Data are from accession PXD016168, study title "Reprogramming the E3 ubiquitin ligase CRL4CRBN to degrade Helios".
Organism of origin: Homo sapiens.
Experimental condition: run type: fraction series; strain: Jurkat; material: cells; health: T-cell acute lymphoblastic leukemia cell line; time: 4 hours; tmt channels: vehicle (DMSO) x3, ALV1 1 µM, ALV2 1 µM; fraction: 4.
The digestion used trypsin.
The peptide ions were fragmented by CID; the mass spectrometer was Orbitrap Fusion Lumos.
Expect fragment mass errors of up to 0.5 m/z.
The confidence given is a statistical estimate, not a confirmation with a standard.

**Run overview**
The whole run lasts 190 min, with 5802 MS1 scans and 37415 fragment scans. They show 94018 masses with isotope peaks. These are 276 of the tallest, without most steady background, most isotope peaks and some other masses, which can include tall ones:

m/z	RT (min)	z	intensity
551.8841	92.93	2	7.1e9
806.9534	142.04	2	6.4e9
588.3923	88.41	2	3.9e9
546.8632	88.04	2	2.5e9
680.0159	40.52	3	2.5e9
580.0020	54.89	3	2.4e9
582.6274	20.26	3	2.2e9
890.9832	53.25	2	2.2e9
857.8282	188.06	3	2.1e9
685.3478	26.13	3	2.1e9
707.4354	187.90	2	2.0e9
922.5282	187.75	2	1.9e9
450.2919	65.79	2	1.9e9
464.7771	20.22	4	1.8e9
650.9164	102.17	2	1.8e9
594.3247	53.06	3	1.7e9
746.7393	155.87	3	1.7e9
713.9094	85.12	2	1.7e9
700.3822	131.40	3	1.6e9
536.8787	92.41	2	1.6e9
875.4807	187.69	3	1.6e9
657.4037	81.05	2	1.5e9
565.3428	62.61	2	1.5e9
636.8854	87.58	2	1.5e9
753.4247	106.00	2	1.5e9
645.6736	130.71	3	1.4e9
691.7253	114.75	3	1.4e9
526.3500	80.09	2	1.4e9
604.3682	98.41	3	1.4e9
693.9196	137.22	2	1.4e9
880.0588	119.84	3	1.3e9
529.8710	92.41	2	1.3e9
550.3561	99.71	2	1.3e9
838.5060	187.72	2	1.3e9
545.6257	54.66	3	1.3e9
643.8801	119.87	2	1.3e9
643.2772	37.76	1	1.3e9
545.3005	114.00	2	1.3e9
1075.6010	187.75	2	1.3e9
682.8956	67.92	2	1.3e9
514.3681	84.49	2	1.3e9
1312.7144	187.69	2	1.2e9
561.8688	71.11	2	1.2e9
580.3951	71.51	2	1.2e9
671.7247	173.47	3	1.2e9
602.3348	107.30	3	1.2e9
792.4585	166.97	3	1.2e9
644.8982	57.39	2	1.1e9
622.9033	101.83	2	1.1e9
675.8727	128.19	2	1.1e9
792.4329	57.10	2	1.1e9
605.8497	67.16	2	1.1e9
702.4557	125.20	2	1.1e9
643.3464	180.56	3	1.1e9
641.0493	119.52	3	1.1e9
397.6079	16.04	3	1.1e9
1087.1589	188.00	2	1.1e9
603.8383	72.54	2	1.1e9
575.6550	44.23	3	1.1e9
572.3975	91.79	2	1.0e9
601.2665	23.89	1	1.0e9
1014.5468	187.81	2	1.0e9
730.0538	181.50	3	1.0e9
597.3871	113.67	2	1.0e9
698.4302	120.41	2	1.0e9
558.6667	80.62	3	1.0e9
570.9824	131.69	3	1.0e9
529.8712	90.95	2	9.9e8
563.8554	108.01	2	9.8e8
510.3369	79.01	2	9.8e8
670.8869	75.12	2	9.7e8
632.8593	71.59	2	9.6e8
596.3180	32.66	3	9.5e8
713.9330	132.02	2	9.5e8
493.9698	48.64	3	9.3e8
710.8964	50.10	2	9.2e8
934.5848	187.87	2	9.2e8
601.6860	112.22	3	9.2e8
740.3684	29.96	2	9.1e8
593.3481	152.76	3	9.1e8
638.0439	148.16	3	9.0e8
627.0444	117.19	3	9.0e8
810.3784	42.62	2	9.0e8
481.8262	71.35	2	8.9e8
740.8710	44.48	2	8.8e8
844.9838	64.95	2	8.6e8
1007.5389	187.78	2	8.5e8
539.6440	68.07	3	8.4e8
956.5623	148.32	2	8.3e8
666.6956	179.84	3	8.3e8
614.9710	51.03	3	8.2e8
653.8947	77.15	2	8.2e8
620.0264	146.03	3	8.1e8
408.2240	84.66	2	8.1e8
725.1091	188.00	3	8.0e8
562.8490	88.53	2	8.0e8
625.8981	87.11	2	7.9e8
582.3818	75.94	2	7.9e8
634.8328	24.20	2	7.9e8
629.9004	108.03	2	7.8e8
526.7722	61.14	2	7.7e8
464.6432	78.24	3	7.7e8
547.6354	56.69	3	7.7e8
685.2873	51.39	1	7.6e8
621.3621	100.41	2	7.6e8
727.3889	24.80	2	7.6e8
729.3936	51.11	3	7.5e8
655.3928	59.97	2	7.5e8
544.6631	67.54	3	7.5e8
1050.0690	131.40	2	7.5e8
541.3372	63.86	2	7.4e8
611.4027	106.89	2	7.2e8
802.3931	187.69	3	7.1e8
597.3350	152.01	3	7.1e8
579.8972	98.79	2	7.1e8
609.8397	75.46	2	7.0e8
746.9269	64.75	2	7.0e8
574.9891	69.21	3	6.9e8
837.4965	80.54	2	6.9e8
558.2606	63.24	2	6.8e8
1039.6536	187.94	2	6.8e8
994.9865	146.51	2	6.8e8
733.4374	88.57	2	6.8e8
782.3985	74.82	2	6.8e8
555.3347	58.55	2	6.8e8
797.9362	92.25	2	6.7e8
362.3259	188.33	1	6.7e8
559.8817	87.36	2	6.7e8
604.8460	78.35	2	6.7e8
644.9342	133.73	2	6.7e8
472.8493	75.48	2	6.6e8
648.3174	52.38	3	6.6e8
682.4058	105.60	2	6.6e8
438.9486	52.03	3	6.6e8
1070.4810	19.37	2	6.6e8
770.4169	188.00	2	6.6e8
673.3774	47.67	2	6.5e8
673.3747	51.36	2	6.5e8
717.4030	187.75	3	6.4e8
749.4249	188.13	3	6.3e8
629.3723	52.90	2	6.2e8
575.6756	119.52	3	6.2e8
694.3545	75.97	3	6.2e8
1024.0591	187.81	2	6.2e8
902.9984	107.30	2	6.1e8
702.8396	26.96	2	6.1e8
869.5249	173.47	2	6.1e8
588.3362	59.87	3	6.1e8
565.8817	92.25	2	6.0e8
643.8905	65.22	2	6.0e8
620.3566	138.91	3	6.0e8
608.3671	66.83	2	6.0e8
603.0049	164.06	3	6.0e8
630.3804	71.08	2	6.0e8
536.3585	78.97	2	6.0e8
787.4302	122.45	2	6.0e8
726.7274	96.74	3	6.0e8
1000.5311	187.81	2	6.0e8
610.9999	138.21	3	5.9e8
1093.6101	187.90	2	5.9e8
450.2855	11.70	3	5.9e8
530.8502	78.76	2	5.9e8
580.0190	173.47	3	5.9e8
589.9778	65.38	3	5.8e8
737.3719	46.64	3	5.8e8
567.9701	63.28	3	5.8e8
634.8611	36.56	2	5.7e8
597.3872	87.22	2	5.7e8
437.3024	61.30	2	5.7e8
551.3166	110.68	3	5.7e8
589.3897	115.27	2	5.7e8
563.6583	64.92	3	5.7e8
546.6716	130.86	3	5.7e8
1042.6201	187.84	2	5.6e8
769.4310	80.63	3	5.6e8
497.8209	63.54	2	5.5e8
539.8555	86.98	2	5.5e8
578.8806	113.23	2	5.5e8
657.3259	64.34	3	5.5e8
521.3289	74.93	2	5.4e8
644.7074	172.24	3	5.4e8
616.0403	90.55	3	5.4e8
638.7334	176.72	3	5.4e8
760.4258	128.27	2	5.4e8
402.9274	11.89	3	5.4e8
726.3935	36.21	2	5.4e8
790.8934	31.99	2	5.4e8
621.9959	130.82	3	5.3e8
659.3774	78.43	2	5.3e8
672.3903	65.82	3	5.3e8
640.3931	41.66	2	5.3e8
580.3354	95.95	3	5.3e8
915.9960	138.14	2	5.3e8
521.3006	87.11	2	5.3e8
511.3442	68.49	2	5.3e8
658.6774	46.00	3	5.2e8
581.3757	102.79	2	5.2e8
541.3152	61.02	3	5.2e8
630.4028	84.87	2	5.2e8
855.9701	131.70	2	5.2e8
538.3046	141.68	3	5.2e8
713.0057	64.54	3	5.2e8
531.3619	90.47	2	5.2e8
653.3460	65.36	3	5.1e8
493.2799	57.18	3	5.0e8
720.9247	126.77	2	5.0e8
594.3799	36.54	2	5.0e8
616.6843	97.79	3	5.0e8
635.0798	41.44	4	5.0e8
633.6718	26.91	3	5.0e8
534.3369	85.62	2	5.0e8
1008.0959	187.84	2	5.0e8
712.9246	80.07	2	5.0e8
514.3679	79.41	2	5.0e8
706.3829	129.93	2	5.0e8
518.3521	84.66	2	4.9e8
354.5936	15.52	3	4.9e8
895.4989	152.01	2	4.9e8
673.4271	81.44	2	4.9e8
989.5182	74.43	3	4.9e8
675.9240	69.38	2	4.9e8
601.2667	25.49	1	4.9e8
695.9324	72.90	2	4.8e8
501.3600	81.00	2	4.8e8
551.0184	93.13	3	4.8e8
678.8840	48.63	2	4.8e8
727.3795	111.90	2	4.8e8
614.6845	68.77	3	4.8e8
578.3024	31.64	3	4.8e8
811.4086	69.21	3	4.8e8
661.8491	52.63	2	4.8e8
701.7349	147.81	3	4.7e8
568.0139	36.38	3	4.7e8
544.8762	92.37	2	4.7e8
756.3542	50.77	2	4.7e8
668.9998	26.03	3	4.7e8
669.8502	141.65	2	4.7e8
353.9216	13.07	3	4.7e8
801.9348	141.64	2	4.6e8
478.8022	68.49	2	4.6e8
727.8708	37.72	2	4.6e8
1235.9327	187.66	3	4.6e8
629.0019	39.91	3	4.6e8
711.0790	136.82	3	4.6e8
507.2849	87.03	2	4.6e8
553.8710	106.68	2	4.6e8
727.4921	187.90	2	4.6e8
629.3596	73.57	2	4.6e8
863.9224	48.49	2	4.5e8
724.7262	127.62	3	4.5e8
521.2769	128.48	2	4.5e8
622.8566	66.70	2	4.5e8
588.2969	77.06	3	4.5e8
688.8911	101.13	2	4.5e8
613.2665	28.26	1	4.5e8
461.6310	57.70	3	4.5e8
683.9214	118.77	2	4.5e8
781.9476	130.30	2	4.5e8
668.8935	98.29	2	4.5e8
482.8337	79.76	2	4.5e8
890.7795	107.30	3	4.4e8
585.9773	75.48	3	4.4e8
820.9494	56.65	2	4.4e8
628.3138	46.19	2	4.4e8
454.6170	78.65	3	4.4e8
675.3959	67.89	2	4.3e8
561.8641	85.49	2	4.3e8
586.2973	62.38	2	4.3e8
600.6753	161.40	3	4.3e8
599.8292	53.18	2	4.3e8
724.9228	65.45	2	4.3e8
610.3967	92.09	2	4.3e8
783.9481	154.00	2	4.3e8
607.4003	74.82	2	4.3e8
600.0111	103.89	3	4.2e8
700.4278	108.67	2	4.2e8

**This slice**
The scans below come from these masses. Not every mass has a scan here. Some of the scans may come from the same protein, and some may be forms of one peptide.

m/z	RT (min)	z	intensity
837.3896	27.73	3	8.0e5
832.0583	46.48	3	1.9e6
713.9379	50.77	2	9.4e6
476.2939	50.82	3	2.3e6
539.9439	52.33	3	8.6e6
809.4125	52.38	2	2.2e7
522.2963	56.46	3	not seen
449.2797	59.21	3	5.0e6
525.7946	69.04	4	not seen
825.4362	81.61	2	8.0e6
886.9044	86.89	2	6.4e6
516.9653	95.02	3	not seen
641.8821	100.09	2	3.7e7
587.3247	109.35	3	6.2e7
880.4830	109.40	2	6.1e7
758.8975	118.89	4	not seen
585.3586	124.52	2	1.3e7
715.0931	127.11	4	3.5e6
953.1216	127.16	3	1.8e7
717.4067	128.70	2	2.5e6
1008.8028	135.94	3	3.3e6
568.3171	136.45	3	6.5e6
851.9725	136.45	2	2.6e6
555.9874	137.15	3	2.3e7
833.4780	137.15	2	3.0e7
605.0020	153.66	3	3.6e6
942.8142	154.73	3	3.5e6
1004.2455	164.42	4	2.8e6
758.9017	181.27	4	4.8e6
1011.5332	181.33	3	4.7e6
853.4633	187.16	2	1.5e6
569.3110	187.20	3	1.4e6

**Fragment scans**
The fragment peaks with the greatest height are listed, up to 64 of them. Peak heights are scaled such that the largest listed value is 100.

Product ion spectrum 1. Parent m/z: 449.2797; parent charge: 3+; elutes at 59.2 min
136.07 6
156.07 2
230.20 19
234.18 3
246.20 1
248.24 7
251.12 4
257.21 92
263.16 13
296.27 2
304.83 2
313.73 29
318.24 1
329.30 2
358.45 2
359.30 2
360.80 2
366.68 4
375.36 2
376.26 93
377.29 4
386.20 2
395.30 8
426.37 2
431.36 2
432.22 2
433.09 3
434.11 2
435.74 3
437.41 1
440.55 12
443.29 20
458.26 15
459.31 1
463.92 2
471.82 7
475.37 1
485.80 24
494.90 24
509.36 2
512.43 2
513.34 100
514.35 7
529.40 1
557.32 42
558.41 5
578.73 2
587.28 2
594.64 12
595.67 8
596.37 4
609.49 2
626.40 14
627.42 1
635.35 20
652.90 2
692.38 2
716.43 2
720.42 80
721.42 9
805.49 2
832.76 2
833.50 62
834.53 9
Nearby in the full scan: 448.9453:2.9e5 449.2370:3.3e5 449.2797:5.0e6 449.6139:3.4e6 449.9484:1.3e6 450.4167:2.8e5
Peak assignments: y1 = 376.26, y2 = 513.34, y2^2 = 257.21, y3 = 626.40, y3^2 = 313.73, y4^2 = 395.30, b1 = 329.30, b2 = 458.26, b3 = 557.32, b4 = 720.42, b5 = 833.50, b6^2 = 485.80, p-18^3 = 443.29, imm. Y = 136.07, y1 13C = 377.29, b2 13C = 459.31, y2 13C = 514.35, b3 13C = 558.41, y3 13C = 627.42, b4 13C = 721.42, b5 13C = 834.53
Assignment: [+229.1629]-VEVYLHK[+229.1629]
Reliability: 99%
Lower-ranked matches: -

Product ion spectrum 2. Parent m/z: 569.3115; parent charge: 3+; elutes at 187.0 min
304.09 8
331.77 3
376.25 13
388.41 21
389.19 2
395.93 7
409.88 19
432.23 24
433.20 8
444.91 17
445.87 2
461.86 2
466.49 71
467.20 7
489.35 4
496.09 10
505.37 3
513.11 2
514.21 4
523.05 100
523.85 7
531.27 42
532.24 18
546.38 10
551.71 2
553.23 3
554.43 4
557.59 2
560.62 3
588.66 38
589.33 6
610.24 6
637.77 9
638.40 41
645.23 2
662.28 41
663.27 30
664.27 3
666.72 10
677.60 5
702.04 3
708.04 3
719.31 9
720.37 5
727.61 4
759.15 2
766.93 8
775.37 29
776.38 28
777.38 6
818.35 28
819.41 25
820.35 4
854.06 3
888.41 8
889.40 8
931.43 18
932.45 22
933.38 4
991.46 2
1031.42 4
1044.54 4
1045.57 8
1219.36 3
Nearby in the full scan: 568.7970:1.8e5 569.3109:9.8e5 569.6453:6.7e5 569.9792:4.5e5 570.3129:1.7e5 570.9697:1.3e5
Peak assignments: y2 = 304.09, y3 = 432.23, y4 = 531.27, y5 = 662.28, y5^2 = 331.77, y6 = 775.37, y6^2 = 388.41, y7 = 888.41, y7^2 = 444.91, y9^2 = 551.71, b4 = 719.31, b5 = 818.35, b5^2 = 409.88, b6 = 931.43, b6^2 = 466.49, b7 = 1044.54, b7^2 = 523.05, b8^2 = 588.66, b9^2 = 637.77, y5-17 = 645.23, y3 13C = 433.20, y4 13C = 532.24, b4 13C = 720.37
Assignment: [+229.1629]-TLC[+57.0215]DVILMVQER
Reliability: 99%
Lower-ranked matches: -

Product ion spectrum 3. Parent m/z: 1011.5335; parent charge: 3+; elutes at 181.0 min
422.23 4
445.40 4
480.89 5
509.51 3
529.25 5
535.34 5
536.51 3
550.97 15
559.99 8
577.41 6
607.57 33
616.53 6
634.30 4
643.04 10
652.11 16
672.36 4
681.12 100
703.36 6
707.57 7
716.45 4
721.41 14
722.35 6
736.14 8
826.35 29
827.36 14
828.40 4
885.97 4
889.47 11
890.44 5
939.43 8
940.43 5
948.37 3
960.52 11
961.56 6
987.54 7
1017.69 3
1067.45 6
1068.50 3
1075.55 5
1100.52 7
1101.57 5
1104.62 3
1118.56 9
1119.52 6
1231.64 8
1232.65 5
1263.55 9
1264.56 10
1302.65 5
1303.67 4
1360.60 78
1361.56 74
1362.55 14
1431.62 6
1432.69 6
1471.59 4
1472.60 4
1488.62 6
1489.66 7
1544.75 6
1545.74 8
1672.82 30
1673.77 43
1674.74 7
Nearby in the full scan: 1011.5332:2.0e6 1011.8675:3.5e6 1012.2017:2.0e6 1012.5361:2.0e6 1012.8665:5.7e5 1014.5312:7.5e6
Peak assignments: y4 = 529.25, y7 = 826.35, y8 = 939.43, y9 = 1067.45, y11 = 1263.55, y12 = 1360.60, y12^2 = 681.12, y13 = 1488.62, b3 = 577.41, b4 = 634.30, b5 = 721.41, b7 = 889.47, b8 = 960.52, b10 = 1118.56, b11 = 1231.64, b12 = 1302.65, b12^2 = 652.11, b13 = 1431.62, b13^2 = 716.45, b14 = 1544.75, b15 = 1672.82, b5-18 = 703.36, b10-18 = 1100.52, b5 13C = 722.35, y7 13C = 827.36, b7 13C = 890.44, y8 13C = 940.43, b8 13C = 961.56, y9 13C = 1068.50, b10-18 13C = 1101.57, b10 13C = 1119.52, b11 13C = 1232.65, b12 13C = 1303.67, y12 13C = 1361.56, b13 13C = 1432.69
Assignment: [+229.1629]-SFLGSPAAGTLAELQPPVQLPAEGC[+57.0215]HR
Reliability: 99%
Lower-ranked matches: -

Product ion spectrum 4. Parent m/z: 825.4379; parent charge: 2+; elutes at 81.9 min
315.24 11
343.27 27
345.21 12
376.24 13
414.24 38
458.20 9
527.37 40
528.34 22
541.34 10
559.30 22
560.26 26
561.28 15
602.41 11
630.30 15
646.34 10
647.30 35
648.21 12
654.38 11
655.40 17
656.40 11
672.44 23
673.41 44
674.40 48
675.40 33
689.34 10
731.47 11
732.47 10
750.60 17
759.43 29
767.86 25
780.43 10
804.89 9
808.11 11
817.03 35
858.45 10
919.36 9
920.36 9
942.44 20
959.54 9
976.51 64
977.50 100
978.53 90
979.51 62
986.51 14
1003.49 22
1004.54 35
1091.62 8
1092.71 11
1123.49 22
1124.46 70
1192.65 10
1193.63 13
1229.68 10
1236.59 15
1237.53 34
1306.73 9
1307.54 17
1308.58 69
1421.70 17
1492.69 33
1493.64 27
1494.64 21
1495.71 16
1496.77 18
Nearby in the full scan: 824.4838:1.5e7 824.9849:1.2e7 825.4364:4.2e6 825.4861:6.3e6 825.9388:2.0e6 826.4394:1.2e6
Peak assignments: y5 = 647.30, y8 = 919.36, y9 = 976.51, y10 = 1123.49, y11 = 1236.59, y12 = 1307.54, y12^2 = 654.38, b1 = 343.27, b2 = 414.24, b3 = 527.37, b4 = 674.40, b5 = 731.47, b8 = 1003.49, y5-17 = 630.30, b8-17 = 986.51, a1 = 315.24, y5 13C = 648.21
Assignment: [+229.1629]-IALFGGSQPQSC[+57.0215]R
Reliability: 99%
Lower-ranked matches: -

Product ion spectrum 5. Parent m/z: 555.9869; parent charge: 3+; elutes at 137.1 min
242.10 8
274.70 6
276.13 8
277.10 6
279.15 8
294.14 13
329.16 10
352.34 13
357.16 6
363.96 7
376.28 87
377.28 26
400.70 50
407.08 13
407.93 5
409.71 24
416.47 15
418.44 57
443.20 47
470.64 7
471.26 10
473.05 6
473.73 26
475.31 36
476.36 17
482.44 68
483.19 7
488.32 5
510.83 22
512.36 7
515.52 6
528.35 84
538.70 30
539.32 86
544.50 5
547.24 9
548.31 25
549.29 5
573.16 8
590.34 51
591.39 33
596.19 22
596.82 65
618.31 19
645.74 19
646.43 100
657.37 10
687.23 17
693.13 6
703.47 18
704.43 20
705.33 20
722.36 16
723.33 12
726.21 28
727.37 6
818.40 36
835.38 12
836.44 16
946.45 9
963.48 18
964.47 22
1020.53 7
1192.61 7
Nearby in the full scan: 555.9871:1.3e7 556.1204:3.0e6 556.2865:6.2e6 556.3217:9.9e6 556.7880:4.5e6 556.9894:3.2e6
Peak assignments: y1 = 376.28, y2 = 475.31, y3 = 590.34, y4 = 703.47, y4^2 = 352.34, y5^2 = 416.47, b4 = 722.36, b5 = 835.38, b5^2 = 418.44, b6 = 963.48, b6^2 = 482.44, b7^2 = 538.70, b8^2 = 596.19, b9^2 = 645.74, b4-18 = 704.43, a3 = 547.24, y1 13C = 377.28
Assignment: [+229.1629]-TDEFLQLDVK[+229.1629]
Reliability: 99%
Lower-ranked matches: -

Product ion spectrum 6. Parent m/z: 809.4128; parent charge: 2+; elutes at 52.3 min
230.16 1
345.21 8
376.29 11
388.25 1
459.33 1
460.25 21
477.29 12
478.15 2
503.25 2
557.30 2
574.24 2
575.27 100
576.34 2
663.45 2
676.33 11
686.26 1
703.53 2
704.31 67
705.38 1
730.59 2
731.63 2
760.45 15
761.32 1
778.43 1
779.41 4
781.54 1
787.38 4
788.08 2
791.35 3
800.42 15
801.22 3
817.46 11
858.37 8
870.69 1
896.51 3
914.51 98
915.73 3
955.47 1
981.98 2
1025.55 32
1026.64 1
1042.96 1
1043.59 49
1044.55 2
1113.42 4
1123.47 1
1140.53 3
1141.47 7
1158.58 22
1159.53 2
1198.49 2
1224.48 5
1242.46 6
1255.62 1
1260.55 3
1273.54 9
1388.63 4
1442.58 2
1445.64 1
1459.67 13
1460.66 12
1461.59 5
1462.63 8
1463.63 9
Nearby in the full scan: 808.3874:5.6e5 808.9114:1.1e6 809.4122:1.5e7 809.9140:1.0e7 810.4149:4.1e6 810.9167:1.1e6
Peak assignments: y1 = 376.29, y2 = 477.29, y4 = 760.45, y5 = 817.46, y6 = 914.51, y7 = 1043.59, y8 = 1158.58, y9 = 1273.54, b1 = 345.21, b2 = 460.25, b3 = 575.27, b4 = 704.31, b6 = 858.37, b8 = 1141.47, b9 = 1242.46, y6-18 = 896.51, y7-18 = 1025.55, y8-18 = 1140.53, y9-18 = 1255.62, b3-18 = 557.30, b4-18 = 686.26, b8-18 = 1123.47, b9-18 = 1224.48, a4 = 676.33, a8 = 1113.42, y2 13C = 478.15, b3 13C = 576.34, b4 13C = 705.38, y4 13C = 761.32, y7-18 13C = 1026.64, y7 13C = 1044.55, y8 13C = 1159.53
Assignment: [+229.1629]-DDDEPGPWTK[+229.1629]
Reliability: 99%
Lower-ranked matches: -

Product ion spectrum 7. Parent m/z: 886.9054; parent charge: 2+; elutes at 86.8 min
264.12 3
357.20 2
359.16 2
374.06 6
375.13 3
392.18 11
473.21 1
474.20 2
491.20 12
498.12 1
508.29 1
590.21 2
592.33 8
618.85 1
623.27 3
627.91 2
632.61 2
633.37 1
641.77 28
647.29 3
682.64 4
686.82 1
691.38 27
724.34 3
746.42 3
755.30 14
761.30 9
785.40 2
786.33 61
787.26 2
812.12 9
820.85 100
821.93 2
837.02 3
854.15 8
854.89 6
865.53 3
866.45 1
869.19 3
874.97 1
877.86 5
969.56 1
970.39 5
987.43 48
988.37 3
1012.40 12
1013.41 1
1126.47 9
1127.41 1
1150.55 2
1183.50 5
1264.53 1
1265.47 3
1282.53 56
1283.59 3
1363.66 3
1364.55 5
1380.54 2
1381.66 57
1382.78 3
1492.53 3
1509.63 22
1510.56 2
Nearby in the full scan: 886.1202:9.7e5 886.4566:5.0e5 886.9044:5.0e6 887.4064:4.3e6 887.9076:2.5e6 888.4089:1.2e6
Peak assignments: y2 = 264.12, y3 = 392.18, y4 = 491.20, y6 = 647.29, y7 = 761.30, y9 = 987.43, y10 = 1150.55, b2 = 508.29, b3 = 623.27, b4 = 786.33, b6 = 1012.40, b7 = 1126.47, b8 = 1183.50, b9 = 1282.53, b10 = 1381.66, b11 = 1509.63, y3-18 = 374.06, y4-18 = 473.21, y9-17 = 970.39, b9-18 = 1264.53, b10-18 = 1363.66, b10-17 = 1364.55, b11-17 = 1492.53, p-18^2 = 877.86, b4 13C = 787.26, y9 13C = 988.37, b6 13C = 1013.41, b7 13C = 1127.41, b9 13C = 1283.59, b10 13C = 1382.78, b11 13C = 1510.56
Assignment: [+229.1629]-YDDYPENGVVQMN
Reliability: 99%
Lower-ranked matches: -

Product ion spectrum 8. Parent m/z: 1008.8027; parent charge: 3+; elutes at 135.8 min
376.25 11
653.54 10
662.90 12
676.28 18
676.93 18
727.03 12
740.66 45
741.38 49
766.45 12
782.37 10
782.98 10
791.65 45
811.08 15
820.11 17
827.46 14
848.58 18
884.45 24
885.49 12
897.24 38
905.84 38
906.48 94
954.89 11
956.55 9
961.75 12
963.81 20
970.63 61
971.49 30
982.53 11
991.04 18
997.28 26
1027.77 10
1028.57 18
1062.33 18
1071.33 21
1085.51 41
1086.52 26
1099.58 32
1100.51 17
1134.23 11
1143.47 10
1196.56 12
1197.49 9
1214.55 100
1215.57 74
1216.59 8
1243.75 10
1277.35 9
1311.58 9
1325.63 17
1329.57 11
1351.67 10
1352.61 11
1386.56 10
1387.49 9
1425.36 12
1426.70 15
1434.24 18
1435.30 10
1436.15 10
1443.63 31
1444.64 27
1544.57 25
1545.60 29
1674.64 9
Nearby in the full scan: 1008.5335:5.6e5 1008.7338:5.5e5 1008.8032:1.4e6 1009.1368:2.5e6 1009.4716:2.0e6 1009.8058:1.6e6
Peak assignments: y1 = 376.25, y5 = 827.46, y6 = 884.45, y7 = 971.49, y8 = 1028.57, y9 = 1085.51, y11 = 1329.57, y12 = 1386.56, y13 = 1443.63, y14 = 1544.57, y17^2 = 963.81, y22^2 = 1277.35, b4 = 766.45, b9 = 1351.67, b9^2 = 676.28, b10^2 = 740.66, b11^2 = 791.65, b12^2 = 820.11, b13^2 = 848.58, b18^2 = 1071.33, b20^2 = 1143.47, b22^2 = 1243.75, y11-18 = 1311.58, b12-18^2 = 811.08, y16^2 or b14^2 = 905.84, b15^2 or b6 = 970.63, b17^2 or y18^2 = 1027.77, b7 or b19^2 = 1099.58, b8-18 or y10-18 = 1196.56, y10 or b8 = 1214.55, y6 13C = 885.49, y9 13C = 1086.52, y12 13C = 1387.49, y13 13C = 1444.64, y14 13C = 1545.60
Assignment: [+229.1629]-LEFFGFEDHETGGDEGGSGSSNYK[+229.1629]
Reliability: 99%
Lower-ranked matches: -

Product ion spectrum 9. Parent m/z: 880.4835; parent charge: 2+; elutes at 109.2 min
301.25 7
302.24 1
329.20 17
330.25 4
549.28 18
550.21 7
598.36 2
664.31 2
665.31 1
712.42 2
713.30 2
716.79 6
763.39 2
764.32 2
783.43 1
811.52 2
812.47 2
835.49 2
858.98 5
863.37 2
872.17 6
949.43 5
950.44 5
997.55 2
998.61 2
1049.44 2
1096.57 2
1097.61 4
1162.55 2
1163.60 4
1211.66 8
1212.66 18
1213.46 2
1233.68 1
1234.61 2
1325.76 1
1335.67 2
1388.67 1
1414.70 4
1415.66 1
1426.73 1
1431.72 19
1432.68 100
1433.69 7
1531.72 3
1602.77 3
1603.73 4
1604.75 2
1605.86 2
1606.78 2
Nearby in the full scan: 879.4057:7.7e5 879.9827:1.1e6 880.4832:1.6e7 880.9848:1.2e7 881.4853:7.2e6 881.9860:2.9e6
Peak assignments: y4 = 549.28, y5 = 664.31, y6 = 763.39, y8 = 949.43, y13 = 1431.72, b1 = 329.20, b4 = 598.36, b5 = 712.42, b6 = 811.52, b8 = 997.55, b10 = 1211.66, y13-17 = 1414.70, a1 = 301.25, y4 13C = 550.21, y13-17 13C = 1415.66
Assignment: [+229.1629]-VPTANVSVVDLTC[+57.0215]R
Reliability: 99%
Lower-ranked matches: -

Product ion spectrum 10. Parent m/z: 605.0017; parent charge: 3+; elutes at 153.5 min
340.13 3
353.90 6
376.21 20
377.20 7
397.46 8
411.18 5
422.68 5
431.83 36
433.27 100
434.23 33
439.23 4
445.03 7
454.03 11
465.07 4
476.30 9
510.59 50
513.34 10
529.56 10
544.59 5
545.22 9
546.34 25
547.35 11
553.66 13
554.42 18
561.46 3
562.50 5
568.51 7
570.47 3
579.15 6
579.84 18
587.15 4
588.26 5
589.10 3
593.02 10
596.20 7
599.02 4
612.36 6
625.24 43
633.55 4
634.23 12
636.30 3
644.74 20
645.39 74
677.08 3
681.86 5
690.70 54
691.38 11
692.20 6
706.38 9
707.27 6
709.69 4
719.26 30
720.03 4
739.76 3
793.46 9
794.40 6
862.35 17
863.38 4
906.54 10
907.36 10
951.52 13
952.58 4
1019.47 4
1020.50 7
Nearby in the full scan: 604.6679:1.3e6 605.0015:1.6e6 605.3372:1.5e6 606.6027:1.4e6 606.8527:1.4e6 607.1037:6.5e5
Peak assignments: none
Assignment: not identified

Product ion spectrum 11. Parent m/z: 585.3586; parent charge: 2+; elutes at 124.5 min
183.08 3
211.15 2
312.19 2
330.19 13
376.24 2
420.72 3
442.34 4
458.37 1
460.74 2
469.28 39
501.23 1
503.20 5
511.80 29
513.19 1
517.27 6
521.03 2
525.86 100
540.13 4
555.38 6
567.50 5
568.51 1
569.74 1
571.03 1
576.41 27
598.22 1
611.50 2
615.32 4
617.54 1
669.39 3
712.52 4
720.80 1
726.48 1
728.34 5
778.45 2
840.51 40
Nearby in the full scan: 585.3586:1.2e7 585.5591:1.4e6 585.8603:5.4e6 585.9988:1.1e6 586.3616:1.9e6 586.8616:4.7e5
Peak assignments: y3 = 330.19, y6 = 615.32, y7 = 728.34, b2 = 442.34, b3 = 555.38, b4 = 669.39, b5 = 726.48, b6 = 840.51, p-18^2 = 576.41
Assignment: [+229.1629]-LVINGNPIT
Reliability: 99%
Lower-ranked matches: -

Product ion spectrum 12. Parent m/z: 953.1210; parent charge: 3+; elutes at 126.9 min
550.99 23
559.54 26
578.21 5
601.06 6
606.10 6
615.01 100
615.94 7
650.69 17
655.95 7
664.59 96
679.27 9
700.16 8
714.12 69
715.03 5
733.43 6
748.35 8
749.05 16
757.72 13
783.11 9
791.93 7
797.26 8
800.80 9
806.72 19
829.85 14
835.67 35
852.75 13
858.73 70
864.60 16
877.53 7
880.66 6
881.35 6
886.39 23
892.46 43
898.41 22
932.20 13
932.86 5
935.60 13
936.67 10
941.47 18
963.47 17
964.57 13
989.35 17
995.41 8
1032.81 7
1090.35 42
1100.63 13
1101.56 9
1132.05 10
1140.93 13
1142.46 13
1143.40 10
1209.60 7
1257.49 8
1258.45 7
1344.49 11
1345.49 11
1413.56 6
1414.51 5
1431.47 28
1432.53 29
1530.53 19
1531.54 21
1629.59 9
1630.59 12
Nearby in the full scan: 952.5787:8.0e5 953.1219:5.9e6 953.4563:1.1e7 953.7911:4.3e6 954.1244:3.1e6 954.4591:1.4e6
Peak assignments: y5 = 578.21, y6 = 679.27, y8 = 881.35, y9 = 995.41, y10 = 1142.46, y11 = 1257.49, y12 = 1344.49, y13 = 1431.47, y14 = 1530.53, y15 = 1629.59, b5 = 733.43, b7 = 963.47, b8 = 1100.63, b8^2 = 550.99, b9^2 = 615.01, b10^2 = 664.59, b11^2 = 714.12, b13^2 = 800.80, b14^2 = 858.73, b15^2 = 932.20, b16^2 = 989.35, b17^2 = 1032.81, b18^2 = 1090.35, b19^2 = 1140.93, b21^3 = 835.67, b22^3 = 864.60, b23^3 = 898.41, y13-18 = 1413.56, b12-18^2 = 748.35, b13-18^2 = 791.93, b7 13C = 964.57, b8 13C = 1101.56, y10 13C = 1143.40, y11 13C = 1258.45, y12 13C = 1345.49, y13 13C = 1432.53, y14 13C = 1531.54
Assignment: [+229.1629]-GILGYTEHQVVSSDFNSDTHSSTF
Reliability: 99%
Lower-ranked matches: -

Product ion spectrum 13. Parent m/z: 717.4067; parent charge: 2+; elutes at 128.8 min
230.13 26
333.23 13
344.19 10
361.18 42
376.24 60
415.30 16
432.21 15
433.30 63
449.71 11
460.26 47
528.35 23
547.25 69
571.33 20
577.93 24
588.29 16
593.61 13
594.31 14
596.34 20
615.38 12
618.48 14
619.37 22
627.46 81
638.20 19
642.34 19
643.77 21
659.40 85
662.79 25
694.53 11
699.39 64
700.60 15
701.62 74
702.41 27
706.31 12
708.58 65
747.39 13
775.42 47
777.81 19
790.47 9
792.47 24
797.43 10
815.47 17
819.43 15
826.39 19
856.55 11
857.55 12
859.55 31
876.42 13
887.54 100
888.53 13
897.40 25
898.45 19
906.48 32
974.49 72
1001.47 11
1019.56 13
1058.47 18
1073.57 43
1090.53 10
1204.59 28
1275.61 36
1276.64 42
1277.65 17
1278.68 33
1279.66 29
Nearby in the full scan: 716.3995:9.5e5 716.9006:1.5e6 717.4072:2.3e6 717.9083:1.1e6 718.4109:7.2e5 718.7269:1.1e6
Peak assignments: y1 = 376.24, y3 = 659.40, y4 = 790.47, y5 = 887.54, y6 = 974.49, y7 = 1073.57, b1 = 361.18, b2 = 460.26, b3 = 547.25, b5 = 775.42, b7 = 1058.47, y3-17 = 642.34, a1 = 333.23, a2 = 432.21, a5 = 747.39, p-18^2 = 708.58, y5 13C = 888.53
Assignment: [+229.1629]-MVSPMPWK[+229.1629]
Reliability: 99%
Lower-ranked matches: -

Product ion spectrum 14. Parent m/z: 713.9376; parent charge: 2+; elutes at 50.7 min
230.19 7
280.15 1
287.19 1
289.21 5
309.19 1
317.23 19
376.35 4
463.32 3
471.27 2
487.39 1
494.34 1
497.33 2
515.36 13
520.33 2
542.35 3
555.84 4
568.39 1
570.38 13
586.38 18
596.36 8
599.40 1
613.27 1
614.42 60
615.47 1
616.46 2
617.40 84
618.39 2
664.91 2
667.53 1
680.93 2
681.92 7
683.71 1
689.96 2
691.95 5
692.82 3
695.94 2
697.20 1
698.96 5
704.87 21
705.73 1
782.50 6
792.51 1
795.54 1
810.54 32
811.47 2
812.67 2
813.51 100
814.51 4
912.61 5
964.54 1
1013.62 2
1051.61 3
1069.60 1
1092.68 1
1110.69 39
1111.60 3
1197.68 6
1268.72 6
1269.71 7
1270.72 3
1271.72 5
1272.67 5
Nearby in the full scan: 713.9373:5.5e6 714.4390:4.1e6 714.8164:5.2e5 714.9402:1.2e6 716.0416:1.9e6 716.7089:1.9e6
Peak assignments: y1 = 376.35, y2 = 463.32, y3 = 520.33, y4 = 617.40, y6 = 813.51, y7 = 912.61, y8 = 1013.62, y9 = 1110.69, y9^2 = 555.84, b1 = 317.23, b3 = 515.36, b4 = 614.42, b6 = 810.54, b9 = 1051.61, b4-18 = 596.36, b6-18 = 792.51, a1 = 289.21, a4 = 586.38, a6 = 782.50, p-18^2 = 704.87, b4 13C = 615.47, y4 13C = 618.39, b6 13C = 811.47, y6 13C = 814.51, y9 13C = 1111.60
Assignment: [+229.1629]-SPTVPVPGSK[+229.1629]
Reliability: 99%
Lower-ranked matches: -

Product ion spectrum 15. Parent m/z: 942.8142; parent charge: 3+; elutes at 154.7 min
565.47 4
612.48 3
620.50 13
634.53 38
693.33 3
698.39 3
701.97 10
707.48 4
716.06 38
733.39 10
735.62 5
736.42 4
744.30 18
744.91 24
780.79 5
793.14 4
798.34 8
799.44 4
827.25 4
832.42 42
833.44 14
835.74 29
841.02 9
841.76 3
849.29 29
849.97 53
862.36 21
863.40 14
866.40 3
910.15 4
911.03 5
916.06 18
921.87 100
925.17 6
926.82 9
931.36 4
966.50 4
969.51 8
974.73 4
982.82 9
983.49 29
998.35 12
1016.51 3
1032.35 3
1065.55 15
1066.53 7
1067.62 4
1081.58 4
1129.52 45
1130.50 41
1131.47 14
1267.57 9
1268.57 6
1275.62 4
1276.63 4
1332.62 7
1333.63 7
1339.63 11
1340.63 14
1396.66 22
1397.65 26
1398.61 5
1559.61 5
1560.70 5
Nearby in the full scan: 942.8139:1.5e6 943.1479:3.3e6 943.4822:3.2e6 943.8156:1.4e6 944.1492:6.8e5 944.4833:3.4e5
Peak assignments: y7 = 862.36, y9 = 1032.35, y10 = 1129.52, y12 = 1339.63, y13 = 1396.66, y14 = 1559.61, b4 = 733.39, b5 = 832.42, b7 = 1016.51, b9 = 1267.57, b9^2 = 634.53, b10^2 = 716.06, b11^2 = 744.30, b15^2 = 926.82, b16^2 = 983.49, b13^2 or y15^2 = 849.29, y18^2 or b7-18 = 998.35, b5 13C = 833.44, y7 13C = 863.40, b9 13C = 1268.57, y14 13C = 1560.70
Assignment: [+229.1629]-EC[+57.0215]TIVPSNHYGPIPGIPVGTM[+15.9949]WR
Reliability: 99%
Lower-ranked matches: -

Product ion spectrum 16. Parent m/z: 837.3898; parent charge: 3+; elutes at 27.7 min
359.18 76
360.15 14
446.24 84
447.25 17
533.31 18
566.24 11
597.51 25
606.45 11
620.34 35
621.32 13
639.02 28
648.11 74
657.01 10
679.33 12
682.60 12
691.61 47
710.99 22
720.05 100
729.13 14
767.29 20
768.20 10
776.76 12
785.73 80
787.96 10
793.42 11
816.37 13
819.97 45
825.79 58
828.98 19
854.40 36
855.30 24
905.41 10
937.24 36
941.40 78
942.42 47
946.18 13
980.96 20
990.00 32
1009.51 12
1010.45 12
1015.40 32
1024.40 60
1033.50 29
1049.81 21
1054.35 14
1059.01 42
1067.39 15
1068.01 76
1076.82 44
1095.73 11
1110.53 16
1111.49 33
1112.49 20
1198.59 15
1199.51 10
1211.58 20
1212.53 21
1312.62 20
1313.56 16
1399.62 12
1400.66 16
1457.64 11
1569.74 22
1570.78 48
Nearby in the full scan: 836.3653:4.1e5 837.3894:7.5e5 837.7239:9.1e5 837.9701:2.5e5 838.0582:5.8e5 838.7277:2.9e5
Peak assignments: y3 = 359.18, y4 = 446.24, y5 = 533.31, y6 = 620.34, y7 = 767.29, y8 = 854.40, y9 = 941.40, y10 = 1054.35, y11 = 1111.49, y12 = 1198.59, y14 = 1400.66, y19^2 = 990.00, b4 = 679.33, b5 = 793.42, b7 = 1009.51, b8 = 1110.53, b9 = 1211.58, b9^2 = 606.45, b10 = 1312.62, b10^2 = 657.01, b11 = 1399.62, b12^2 = 729.13, b13 = 1569.74, b13^2 = 785.73, b14^2 = 828.98, b16^2 = 946.18, b19^2 = 1076.82, b12-18^2 = 720.05, b14-18^2 = 819.97, y3 13C = 360.15, y4 13C = 447.25, y6 13C = 621.32, y7 13C = 768.20, y8 13C = 855.30, y9 13C = 942.42, y11 13C = 1112.49, y12 13C = 1199.51, b10 13C = 1313.56
Assignment: [+229.1629]-SQSFNTDTTTSGISSM[+15.9949]SSSPSR
Reliability: 99%
Lower-ranked matches: -

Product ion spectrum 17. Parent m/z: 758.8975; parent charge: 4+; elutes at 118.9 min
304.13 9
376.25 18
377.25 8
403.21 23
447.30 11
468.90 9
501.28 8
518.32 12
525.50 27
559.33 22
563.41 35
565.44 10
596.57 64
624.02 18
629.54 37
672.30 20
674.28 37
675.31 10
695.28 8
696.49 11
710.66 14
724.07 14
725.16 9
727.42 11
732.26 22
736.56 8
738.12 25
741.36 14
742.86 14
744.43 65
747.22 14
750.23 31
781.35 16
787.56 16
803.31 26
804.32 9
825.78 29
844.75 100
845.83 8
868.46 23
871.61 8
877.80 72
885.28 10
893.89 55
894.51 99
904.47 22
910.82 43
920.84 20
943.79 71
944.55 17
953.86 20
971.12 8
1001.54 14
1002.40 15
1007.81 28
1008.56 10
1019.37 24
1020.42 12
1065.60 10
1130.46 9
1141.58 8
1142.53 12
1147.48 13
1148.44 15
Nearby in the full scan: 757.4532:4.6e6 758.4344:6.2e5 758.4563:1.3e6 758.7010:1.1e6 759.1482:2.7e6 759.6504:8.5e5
Peak assignments: y2 = 304.13, y3 = 403.21, y5 = 559.33, y6 = 674.28, y7 = 803.31, y8 = 904.47, y9 = 1019.37, y10 = 1147.48, b7^2 = 468.90, b13^3 = 563.41, b14^2 = 893.89, b14^3 = 596.57, b16^2 = 1007.81, b18^3 = 744.43, b22^3 = 877.80, b23^3 = 910.82, y9-17 = 1002.40, y9-18^2 = 501.28, y10-17 = 1130.46, b15^3 or y16^3 = 629.54, b13^2 or b21^3 = 844.75, b15^2 or y16^2 = 943.79, y6 13C = 675.31, y7 13C = 804.32, y9 13C = 1020.42
Assignment: [+229.1629]-HNGIDGLIPHQYIVVQDTEDGVVER
Reliability: 99%
Lower-ranked matches: -

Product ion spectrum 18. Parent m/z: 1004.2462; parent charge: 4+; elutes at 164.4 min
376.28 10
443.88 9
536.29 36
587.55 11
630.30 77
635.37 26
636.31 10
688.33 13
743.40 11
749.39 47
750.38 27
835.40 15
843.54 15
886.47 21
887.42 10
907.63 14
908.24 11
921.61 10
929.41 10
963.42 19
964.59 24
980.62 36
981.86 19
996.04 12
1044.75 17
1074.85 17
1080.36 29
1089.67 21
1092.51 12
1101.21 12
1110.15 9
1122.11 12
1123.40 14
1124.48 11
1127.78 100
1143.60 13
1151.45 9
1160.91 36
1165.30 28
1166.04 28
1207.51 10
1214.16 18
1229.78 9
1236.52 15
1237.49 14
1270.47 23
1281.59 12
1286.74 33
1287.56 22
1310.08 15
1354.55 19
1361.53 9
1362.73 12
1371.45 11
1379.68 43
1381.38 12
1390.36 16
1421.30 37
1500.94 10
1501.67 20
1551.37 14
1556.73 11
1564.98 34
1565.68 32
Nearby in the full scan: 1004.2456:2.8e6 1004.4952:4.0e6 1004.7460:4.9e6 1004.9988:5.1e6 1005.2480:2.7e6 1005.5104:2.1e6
Peak assignments: y1 = 376.28, y2 = 536.29, y3 = 635.37, y4 = 749.39, y5 = 886.47, y5^2 = 443.88, y12^2 = 843.54, y13^2 = 921.61, y15^2 = 1044.75, y16^2 = 1101.21, y18^2 = 1229.78, b4 = 688.33, b5 = 835.40, b6 = 963.42, b7 = 1123.40, b8 = 1236.52, b10 = 1556.73, b16^2 = 1165.30, b20^2 = 1371.45, b22^2 = 1500.94, b23^2 = 1564.98, b9-17 = 1379.68, y3 13C = 636.31, y4 13C = 750.38, y5 13C = 887.42, b7 13C = 1124.48, b8 13C = 1237.49
Assignment: [+229.1629]-VEETFQC[+57.0215]IC[+57.0215]C[+57.0215]QELVFRPITTVC[+57.0215]QHNVC[+57.0215]K[+229.1629]
Reliability: 99%
Lower-ranked matches: -

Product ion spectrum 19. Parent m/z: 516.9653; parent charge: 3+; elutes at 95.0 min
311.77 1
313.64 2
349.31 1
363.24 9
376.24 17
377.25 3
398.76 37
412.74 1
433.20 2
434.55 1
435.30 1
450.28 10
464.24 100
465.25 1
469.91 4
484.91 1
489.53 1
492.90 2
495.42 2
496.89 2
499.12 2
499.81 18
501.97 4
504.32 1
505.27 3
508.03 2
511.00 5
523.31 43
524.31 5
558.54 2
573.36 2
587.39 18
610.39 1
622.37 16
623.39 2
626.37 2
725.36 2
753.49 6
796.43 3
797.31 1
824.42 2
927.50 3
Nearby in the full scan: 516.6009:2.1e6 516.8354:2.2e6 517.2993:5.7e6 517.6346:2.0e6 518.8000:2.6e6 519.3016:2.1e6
Peak assignments: y1 = 376.24, y2 = 523.31, y3 = 622.37, y4 = 753.49, y5 = 824.42, b4^2 = 313.64, b5 = 725.36, b5^2 = 363.24, b6 = 796.43, b6^2 = 398.76, b7 = 927.50, b7^2 = 464.24, b9^2 = 587.39, p-18^3 = 511.00, y2 13C = 524.31, y3 13C = 623.39, b6 13C = 797.31
Assignment: [+229.1629]-AHGMVAMVFK[+229.1629]
Reliability: 99%
Lower-ranked matches: -

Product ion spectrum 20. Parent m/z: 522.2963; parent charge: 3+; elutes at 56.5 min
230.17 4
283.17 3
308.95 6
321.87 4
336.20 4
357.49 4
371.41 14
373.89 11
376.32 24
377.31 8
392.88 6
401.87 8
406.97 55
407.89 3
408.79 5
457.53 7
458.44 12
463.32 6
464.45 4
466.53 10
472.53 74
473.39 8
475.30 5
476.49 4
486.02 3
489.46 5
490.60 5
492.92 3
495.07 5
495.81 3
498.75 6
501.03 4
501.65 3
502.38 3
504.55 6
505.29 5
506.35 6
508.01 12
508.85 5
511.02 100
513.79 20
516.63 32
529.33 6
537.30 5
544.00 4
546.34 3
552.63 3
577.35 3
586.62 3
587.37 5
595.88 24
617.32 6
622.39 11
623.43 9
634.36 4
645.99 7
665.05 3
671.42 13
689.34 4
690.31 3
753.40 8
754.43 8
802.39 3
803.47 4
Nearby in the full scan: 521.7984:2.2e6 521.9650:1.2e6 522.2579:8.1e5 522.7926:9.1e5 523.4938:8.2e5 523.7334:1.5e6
Against scan 19, the neutral mass is about 15.99 Da heavier. Shared peaks include that scan's y1, y3 and y4. Moved by the same mass, divided by the ion's charge: that scan's b5^2 to 371.41, b6^2 to 406.97, b7^2 to 472.53.
Peak assignments: y1 = 376.32, y3 = 622.39, y4 = 753.40, b5^2 = 371.41, b6^2 = 406.97, b7^2 = 472.53, p-18^3 = 516.63, y1 13C = 377.31
Assignment: [+229.1629]-AHGM[+15.9949]VAMVFK[+229.1629]
Reliability: 90%
Lower-ranked matches: -

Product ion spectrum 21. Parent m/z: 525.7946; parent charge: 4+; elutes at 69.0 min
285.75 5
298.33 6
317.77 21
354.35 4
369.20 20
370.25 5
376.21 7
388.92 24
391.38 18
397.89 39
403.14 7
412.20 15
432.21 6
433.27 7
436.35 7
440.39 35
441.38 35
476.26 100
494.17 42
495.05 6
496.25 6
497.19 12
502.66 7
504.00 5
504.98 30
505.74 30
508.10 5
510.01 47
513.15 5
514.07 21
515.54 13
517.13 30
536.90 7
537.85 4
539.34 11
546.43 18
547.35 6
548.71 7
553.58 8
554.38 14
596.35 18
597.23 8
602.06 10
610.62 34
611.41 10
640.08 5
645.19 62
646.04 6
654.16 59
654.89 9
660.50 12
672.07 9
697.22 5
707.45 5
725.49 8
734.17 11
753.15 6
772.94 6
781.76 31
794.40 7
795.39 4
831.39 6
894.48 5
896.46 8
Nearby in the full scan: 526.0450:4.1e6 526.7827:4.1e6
Peak assignments: y3 = 369.20, y4 = 440.39, y5 = 539.34, y6 = 596.35, y8 = 794.40, y8^2 = 397.89, y11^2 = 546.43, y13^2 = 660.50, y14^2 = 734.17, b3 = 497.19, b4^2 = 317.77, b5^2 = 391.38, b7^2 = 505.74, b9^2 = 610.62, b10^2 = 654.16, b12^2 = 753.15, b13^2 = 781.76, y6 13C = 597.23, y8 13C = 795.39
Assignment: [+229.1629]-APVHFVEPLSPTGVAGHR
Reliability: 99%
Lower-ranked matches: -

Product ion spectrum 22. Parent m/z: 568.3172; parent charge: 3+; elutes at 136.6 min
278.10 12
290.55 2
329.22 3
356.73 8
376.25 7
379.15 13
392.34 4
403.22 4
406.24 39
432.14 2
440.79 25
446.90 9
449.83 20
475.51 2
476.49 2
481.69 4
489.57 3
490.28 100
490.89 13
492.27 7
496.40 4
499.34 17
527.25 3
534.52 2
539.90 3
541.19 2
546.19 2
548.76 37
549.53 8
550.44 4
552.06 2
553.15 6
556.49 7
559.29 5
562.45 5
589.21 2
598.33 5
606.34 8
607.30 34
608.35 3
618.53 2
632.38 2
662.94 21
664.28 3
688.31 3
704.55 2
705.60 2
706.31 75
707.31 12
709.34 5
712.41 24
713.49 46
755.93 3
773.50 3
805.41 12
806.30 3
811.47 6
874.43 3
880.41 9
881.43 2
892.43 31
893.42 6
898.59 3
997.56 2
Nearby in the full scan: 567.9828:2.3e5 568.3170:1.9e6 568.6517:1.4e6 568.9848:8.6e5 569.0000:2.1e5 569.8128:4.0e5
Relative to scan 9, this peptide measures about 57.02 Da lighter. Shared peaks include that scan's b1, b4, b5, b6 and b8. Shifted by that mass: scan 9's y4 to 492.27, y5 to 607.30, y6 to 706.31, y8 to 892.43.
Peak assignments: y2 = 278.10, y3 = 379.15, y4 = 492.27, y5 = 607.30, y6 = 706.31, y7 = 805.41, y7^2 = 403.22, y8 = 892.43, y8^2 = 446.90, y9^2 = 496.40, b1 = 329.22, b3 = 527.25, b4 = 598.33, b5 = 712.41, b6 = 811.47, b6^2 = 406.24, b7 = 898.59, b7^2 = 449.83, b8 = 997.56, b9^2 = 548.76, b10^2 = 606.34, b11^2 = 662.94, b12^2 = 713.49, y8-18 = 874.43, b7-18 = 880.41, b7-18^2 = 440.79, b8-18^2 = 490.28, b13-18^2 = 755.93, a3 or b8^2 = 499.34, y5 13C = 608.35, y6 13C = 707.31, y7 13C = 806.30, y8 13C = 893.42
Assignment: [+229.1629]-VPTANVSVVDLTCR
Reliability: 99%
Lower-ranked matches: -

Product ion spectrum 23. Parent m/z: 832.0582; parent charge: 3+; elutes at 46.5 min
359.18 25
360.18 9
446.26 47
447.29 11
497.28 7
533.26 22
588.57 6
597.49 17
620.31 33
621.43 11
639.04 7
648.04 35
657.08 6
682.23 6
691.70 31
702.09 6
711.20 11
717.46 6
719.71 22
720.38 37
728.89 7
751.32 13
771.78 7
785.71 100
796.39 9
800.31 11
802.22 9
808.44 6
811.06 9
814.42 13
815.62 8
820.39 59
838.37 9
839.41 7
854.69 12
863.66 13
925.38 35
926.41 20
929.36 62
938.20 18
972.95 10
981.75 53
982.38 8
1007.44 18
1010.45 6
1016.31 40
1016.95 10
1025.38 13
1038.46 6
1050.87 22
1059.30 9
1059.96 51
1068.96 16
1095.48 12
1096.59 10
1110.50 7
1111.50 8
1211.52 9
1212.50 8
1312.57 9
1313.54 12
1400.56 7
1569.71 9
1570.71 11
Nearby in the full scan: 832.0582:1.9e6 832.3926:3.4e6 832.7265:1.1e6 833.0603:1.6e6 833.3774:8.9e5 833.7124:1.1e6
Compared with scan 16, this peptide measures about 15.99 Da lighter. Recurring here: that scan's b10, b12^2, b13, b13^2, y3, y4, y5 and y6. Moved by the same mass, divided by the ion's charge: that scan's b16^2 to 938.20, b19^2 to 1068.96, y7 to 751.32, y8 to 838.37, y9 to 925.38.
Peak assignments: y3 = 359.18, y4 = 446.26, y5 = 533.26, y6 = 620.31, y7 = 751.32, y8 = 838.37, y9 = 925.38, y10 = 1038.46, y11 = 1095.48, y19^2 = 982.38, b8 = 1110.50, b9 = 1211.52, b10 = 1312.57, b12^2 = 728.89, b13 = 1569.71, b13^2 = 785.71, b16^2 = 938.20, b19^2 = 1068.96, b15-18^2 = 863.66, y8-18 or b14-18^2 = 820.39, y20^2 or b18^2 = 1025.38, y4 13C = 447.29, y6 13C = 621.43, y9 13C = 926.41, y11 13C = 1096.59, b9 13C = 1212.50, b13 13C = 1570.71
Assignment: [+229.1629]-SQSFNTDTTTSGISSMSSSPSR
Reliability: 99%
Lower-ranked matches: -

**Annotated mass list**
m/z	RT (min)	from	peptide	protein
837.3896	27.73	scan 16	[+229.1629]-SQSFNTDTTTSGISSM[+15.9949]SSSPSR	RICTOR
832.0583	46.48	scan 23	[+229.1629]-SQSFNTDTTTSGISSMSSSPSR	RICTOR
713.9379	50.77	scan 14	[+229.1629]-SPTVPVPGSK[+229.1629]	CAMSAP1
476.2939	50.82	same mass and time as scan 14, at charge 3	[+229.1629]-SPTVPVPGSK[+229.1629]	CAMSAP1
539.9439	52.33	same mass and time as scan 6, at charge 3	[+229.1629]-DDDEPGPWTK[+229.1629]	UHRF1
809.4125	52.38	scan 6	[+229.1629]-DDDEPGPWTK[+229.1629]	UHRF1
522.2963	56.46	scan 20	[+229.1629]-AHGM[+15.9949]VAMVFK[+229.1629]	WAPL
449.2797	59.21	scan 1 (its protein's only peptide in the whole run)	[+229.1629]-VEVYLHK[+229.1629]	RADX (rests on one peptide)
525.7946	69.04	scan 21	[+229.1629]-APVHFVEPLSPTGVAGHR	CAMSAP1
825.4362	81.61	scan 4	[+229.1629]-IALFGGSQPQSC[+57.0215]R	KLHL7
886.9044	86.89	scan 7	[+229.1629]-YDDYPENGVVQMN	UHRF1
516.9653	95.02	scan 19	[+229.1629]-AHGMVAMVFK[+229.1629]	WAPL
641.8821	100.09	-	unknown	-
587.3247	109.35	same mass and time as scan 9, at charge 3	[+229.1629]-VPTANVSVVDLTC[+57.0215]R	GAPDH
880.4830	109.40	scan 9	[+229.1629]-VPTANVSVVDLTC[+57.0215]R	GAPDH
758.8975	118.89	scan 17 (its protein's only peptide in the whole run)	[+229.1629]-HNGIDGLIPHQYIVVQDTEDGVVER	SRGAP2 (rests on one peptide)
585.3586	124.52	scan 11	[+229.1629]-LVINGNPIT	GAPDH
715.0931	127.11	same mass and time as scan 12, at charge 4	[+229.1629]-GILGYTEHQVVSSDFNSDTHSSTF	GAPDH
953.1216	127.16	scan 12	[+229.1629]-GILGYTEHQVVSSDFNSDTHSSTF	GAPDH
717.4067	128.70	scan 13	[+229.1629]-MVSPMPWK[+229.1629]	KLHL7
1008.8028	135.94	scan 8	[+229.1629]-LEFFGFEDHETGGDEGGSGSSNYK[+229.1629]	WAPL
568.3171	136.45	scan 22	[+229.1629]-VPTANVSVVDLTCR	GAPDH
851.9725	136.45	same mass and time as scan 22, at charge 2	[+229.1629]-VPTANVSVVDLTCR	GAPDH
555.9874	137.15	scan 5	[+229.1629]-TDEFLQLDVK[+229.1629]	KLHL7
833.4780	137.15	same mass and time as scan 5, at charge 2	[+229.1629]-TDEFLQLDVK[+229.1629]	KLHL7
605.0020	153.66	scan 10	unknown	-
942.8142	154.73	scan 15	[+229.1629]-EC[+57.0215]TIVPSNHYGPIPGIPVGTM[+15.9949]WR	UHRF1
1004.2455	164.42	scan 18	[+229.1629]-VEETFQC[+57.0215]IC[+57.0215]C[+57.0215]QELVFRPITTVC[+57.0215]QHNVC[+57.0215]K[+229.1629]	UHRF1
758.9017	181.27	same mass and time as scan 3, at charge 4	[+229.1629]-SFLGSPAAGTLAELQPPVQLPAEGC[+57.0215]HR	CAMSAP1
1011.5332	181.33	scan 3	[+229.1629]-SFLGSPAAGTLAELQPPVQLPAEGC[+57.0215]HR	CAMSAP1
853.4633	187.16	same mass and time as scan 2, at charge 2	[+229.1629]-TLC[+57.0215]DVILMVQER	KLHL7
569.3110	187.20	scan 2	[+229.1629]-TLC[+57.0215]DVILMVQER	KLHL7

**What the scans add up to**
- Scans 2, 4, 5 and 13: 4 peptides of Kelch-like protein 7 (KLHL7, Q8IXQ5). These scans cover residues 42-53, 179-188, 295-307 and 510-517 of its 586 residues.
- Scans 3, 14 and 21: 3 peptides of Calmodulin-regulated spectrin-associated protein 1 (CAMSAP1, Q5T5Y3). These scans cover residues 371-397, 1052-1061 and 1071-1088 of its 1602 residues.
- Scans 6, 7, 15 and 18: 4 peptides of E3 ubiquitin-protein ligase UHRF1 (UHRF1, Q96T88). These scans cover residues 188-200, 409-431, 583-592 and 718-745 of its 793 residues.
- Scans 8, 19 and 20: 2 peptides of Wings apart-like protein homolog (WAPL, Q7Z5K2). These scans cover residues 426-449 and 696-705 of its 1190 residues.
- Scans 9, 11, 12 and 22: 3 peptides of Glyceraldehyde-3-phosphate dehydrogenase (GAPDH, P04406). These scans cover residues 67-75, 235-248 and 272-295 of its 335 residues.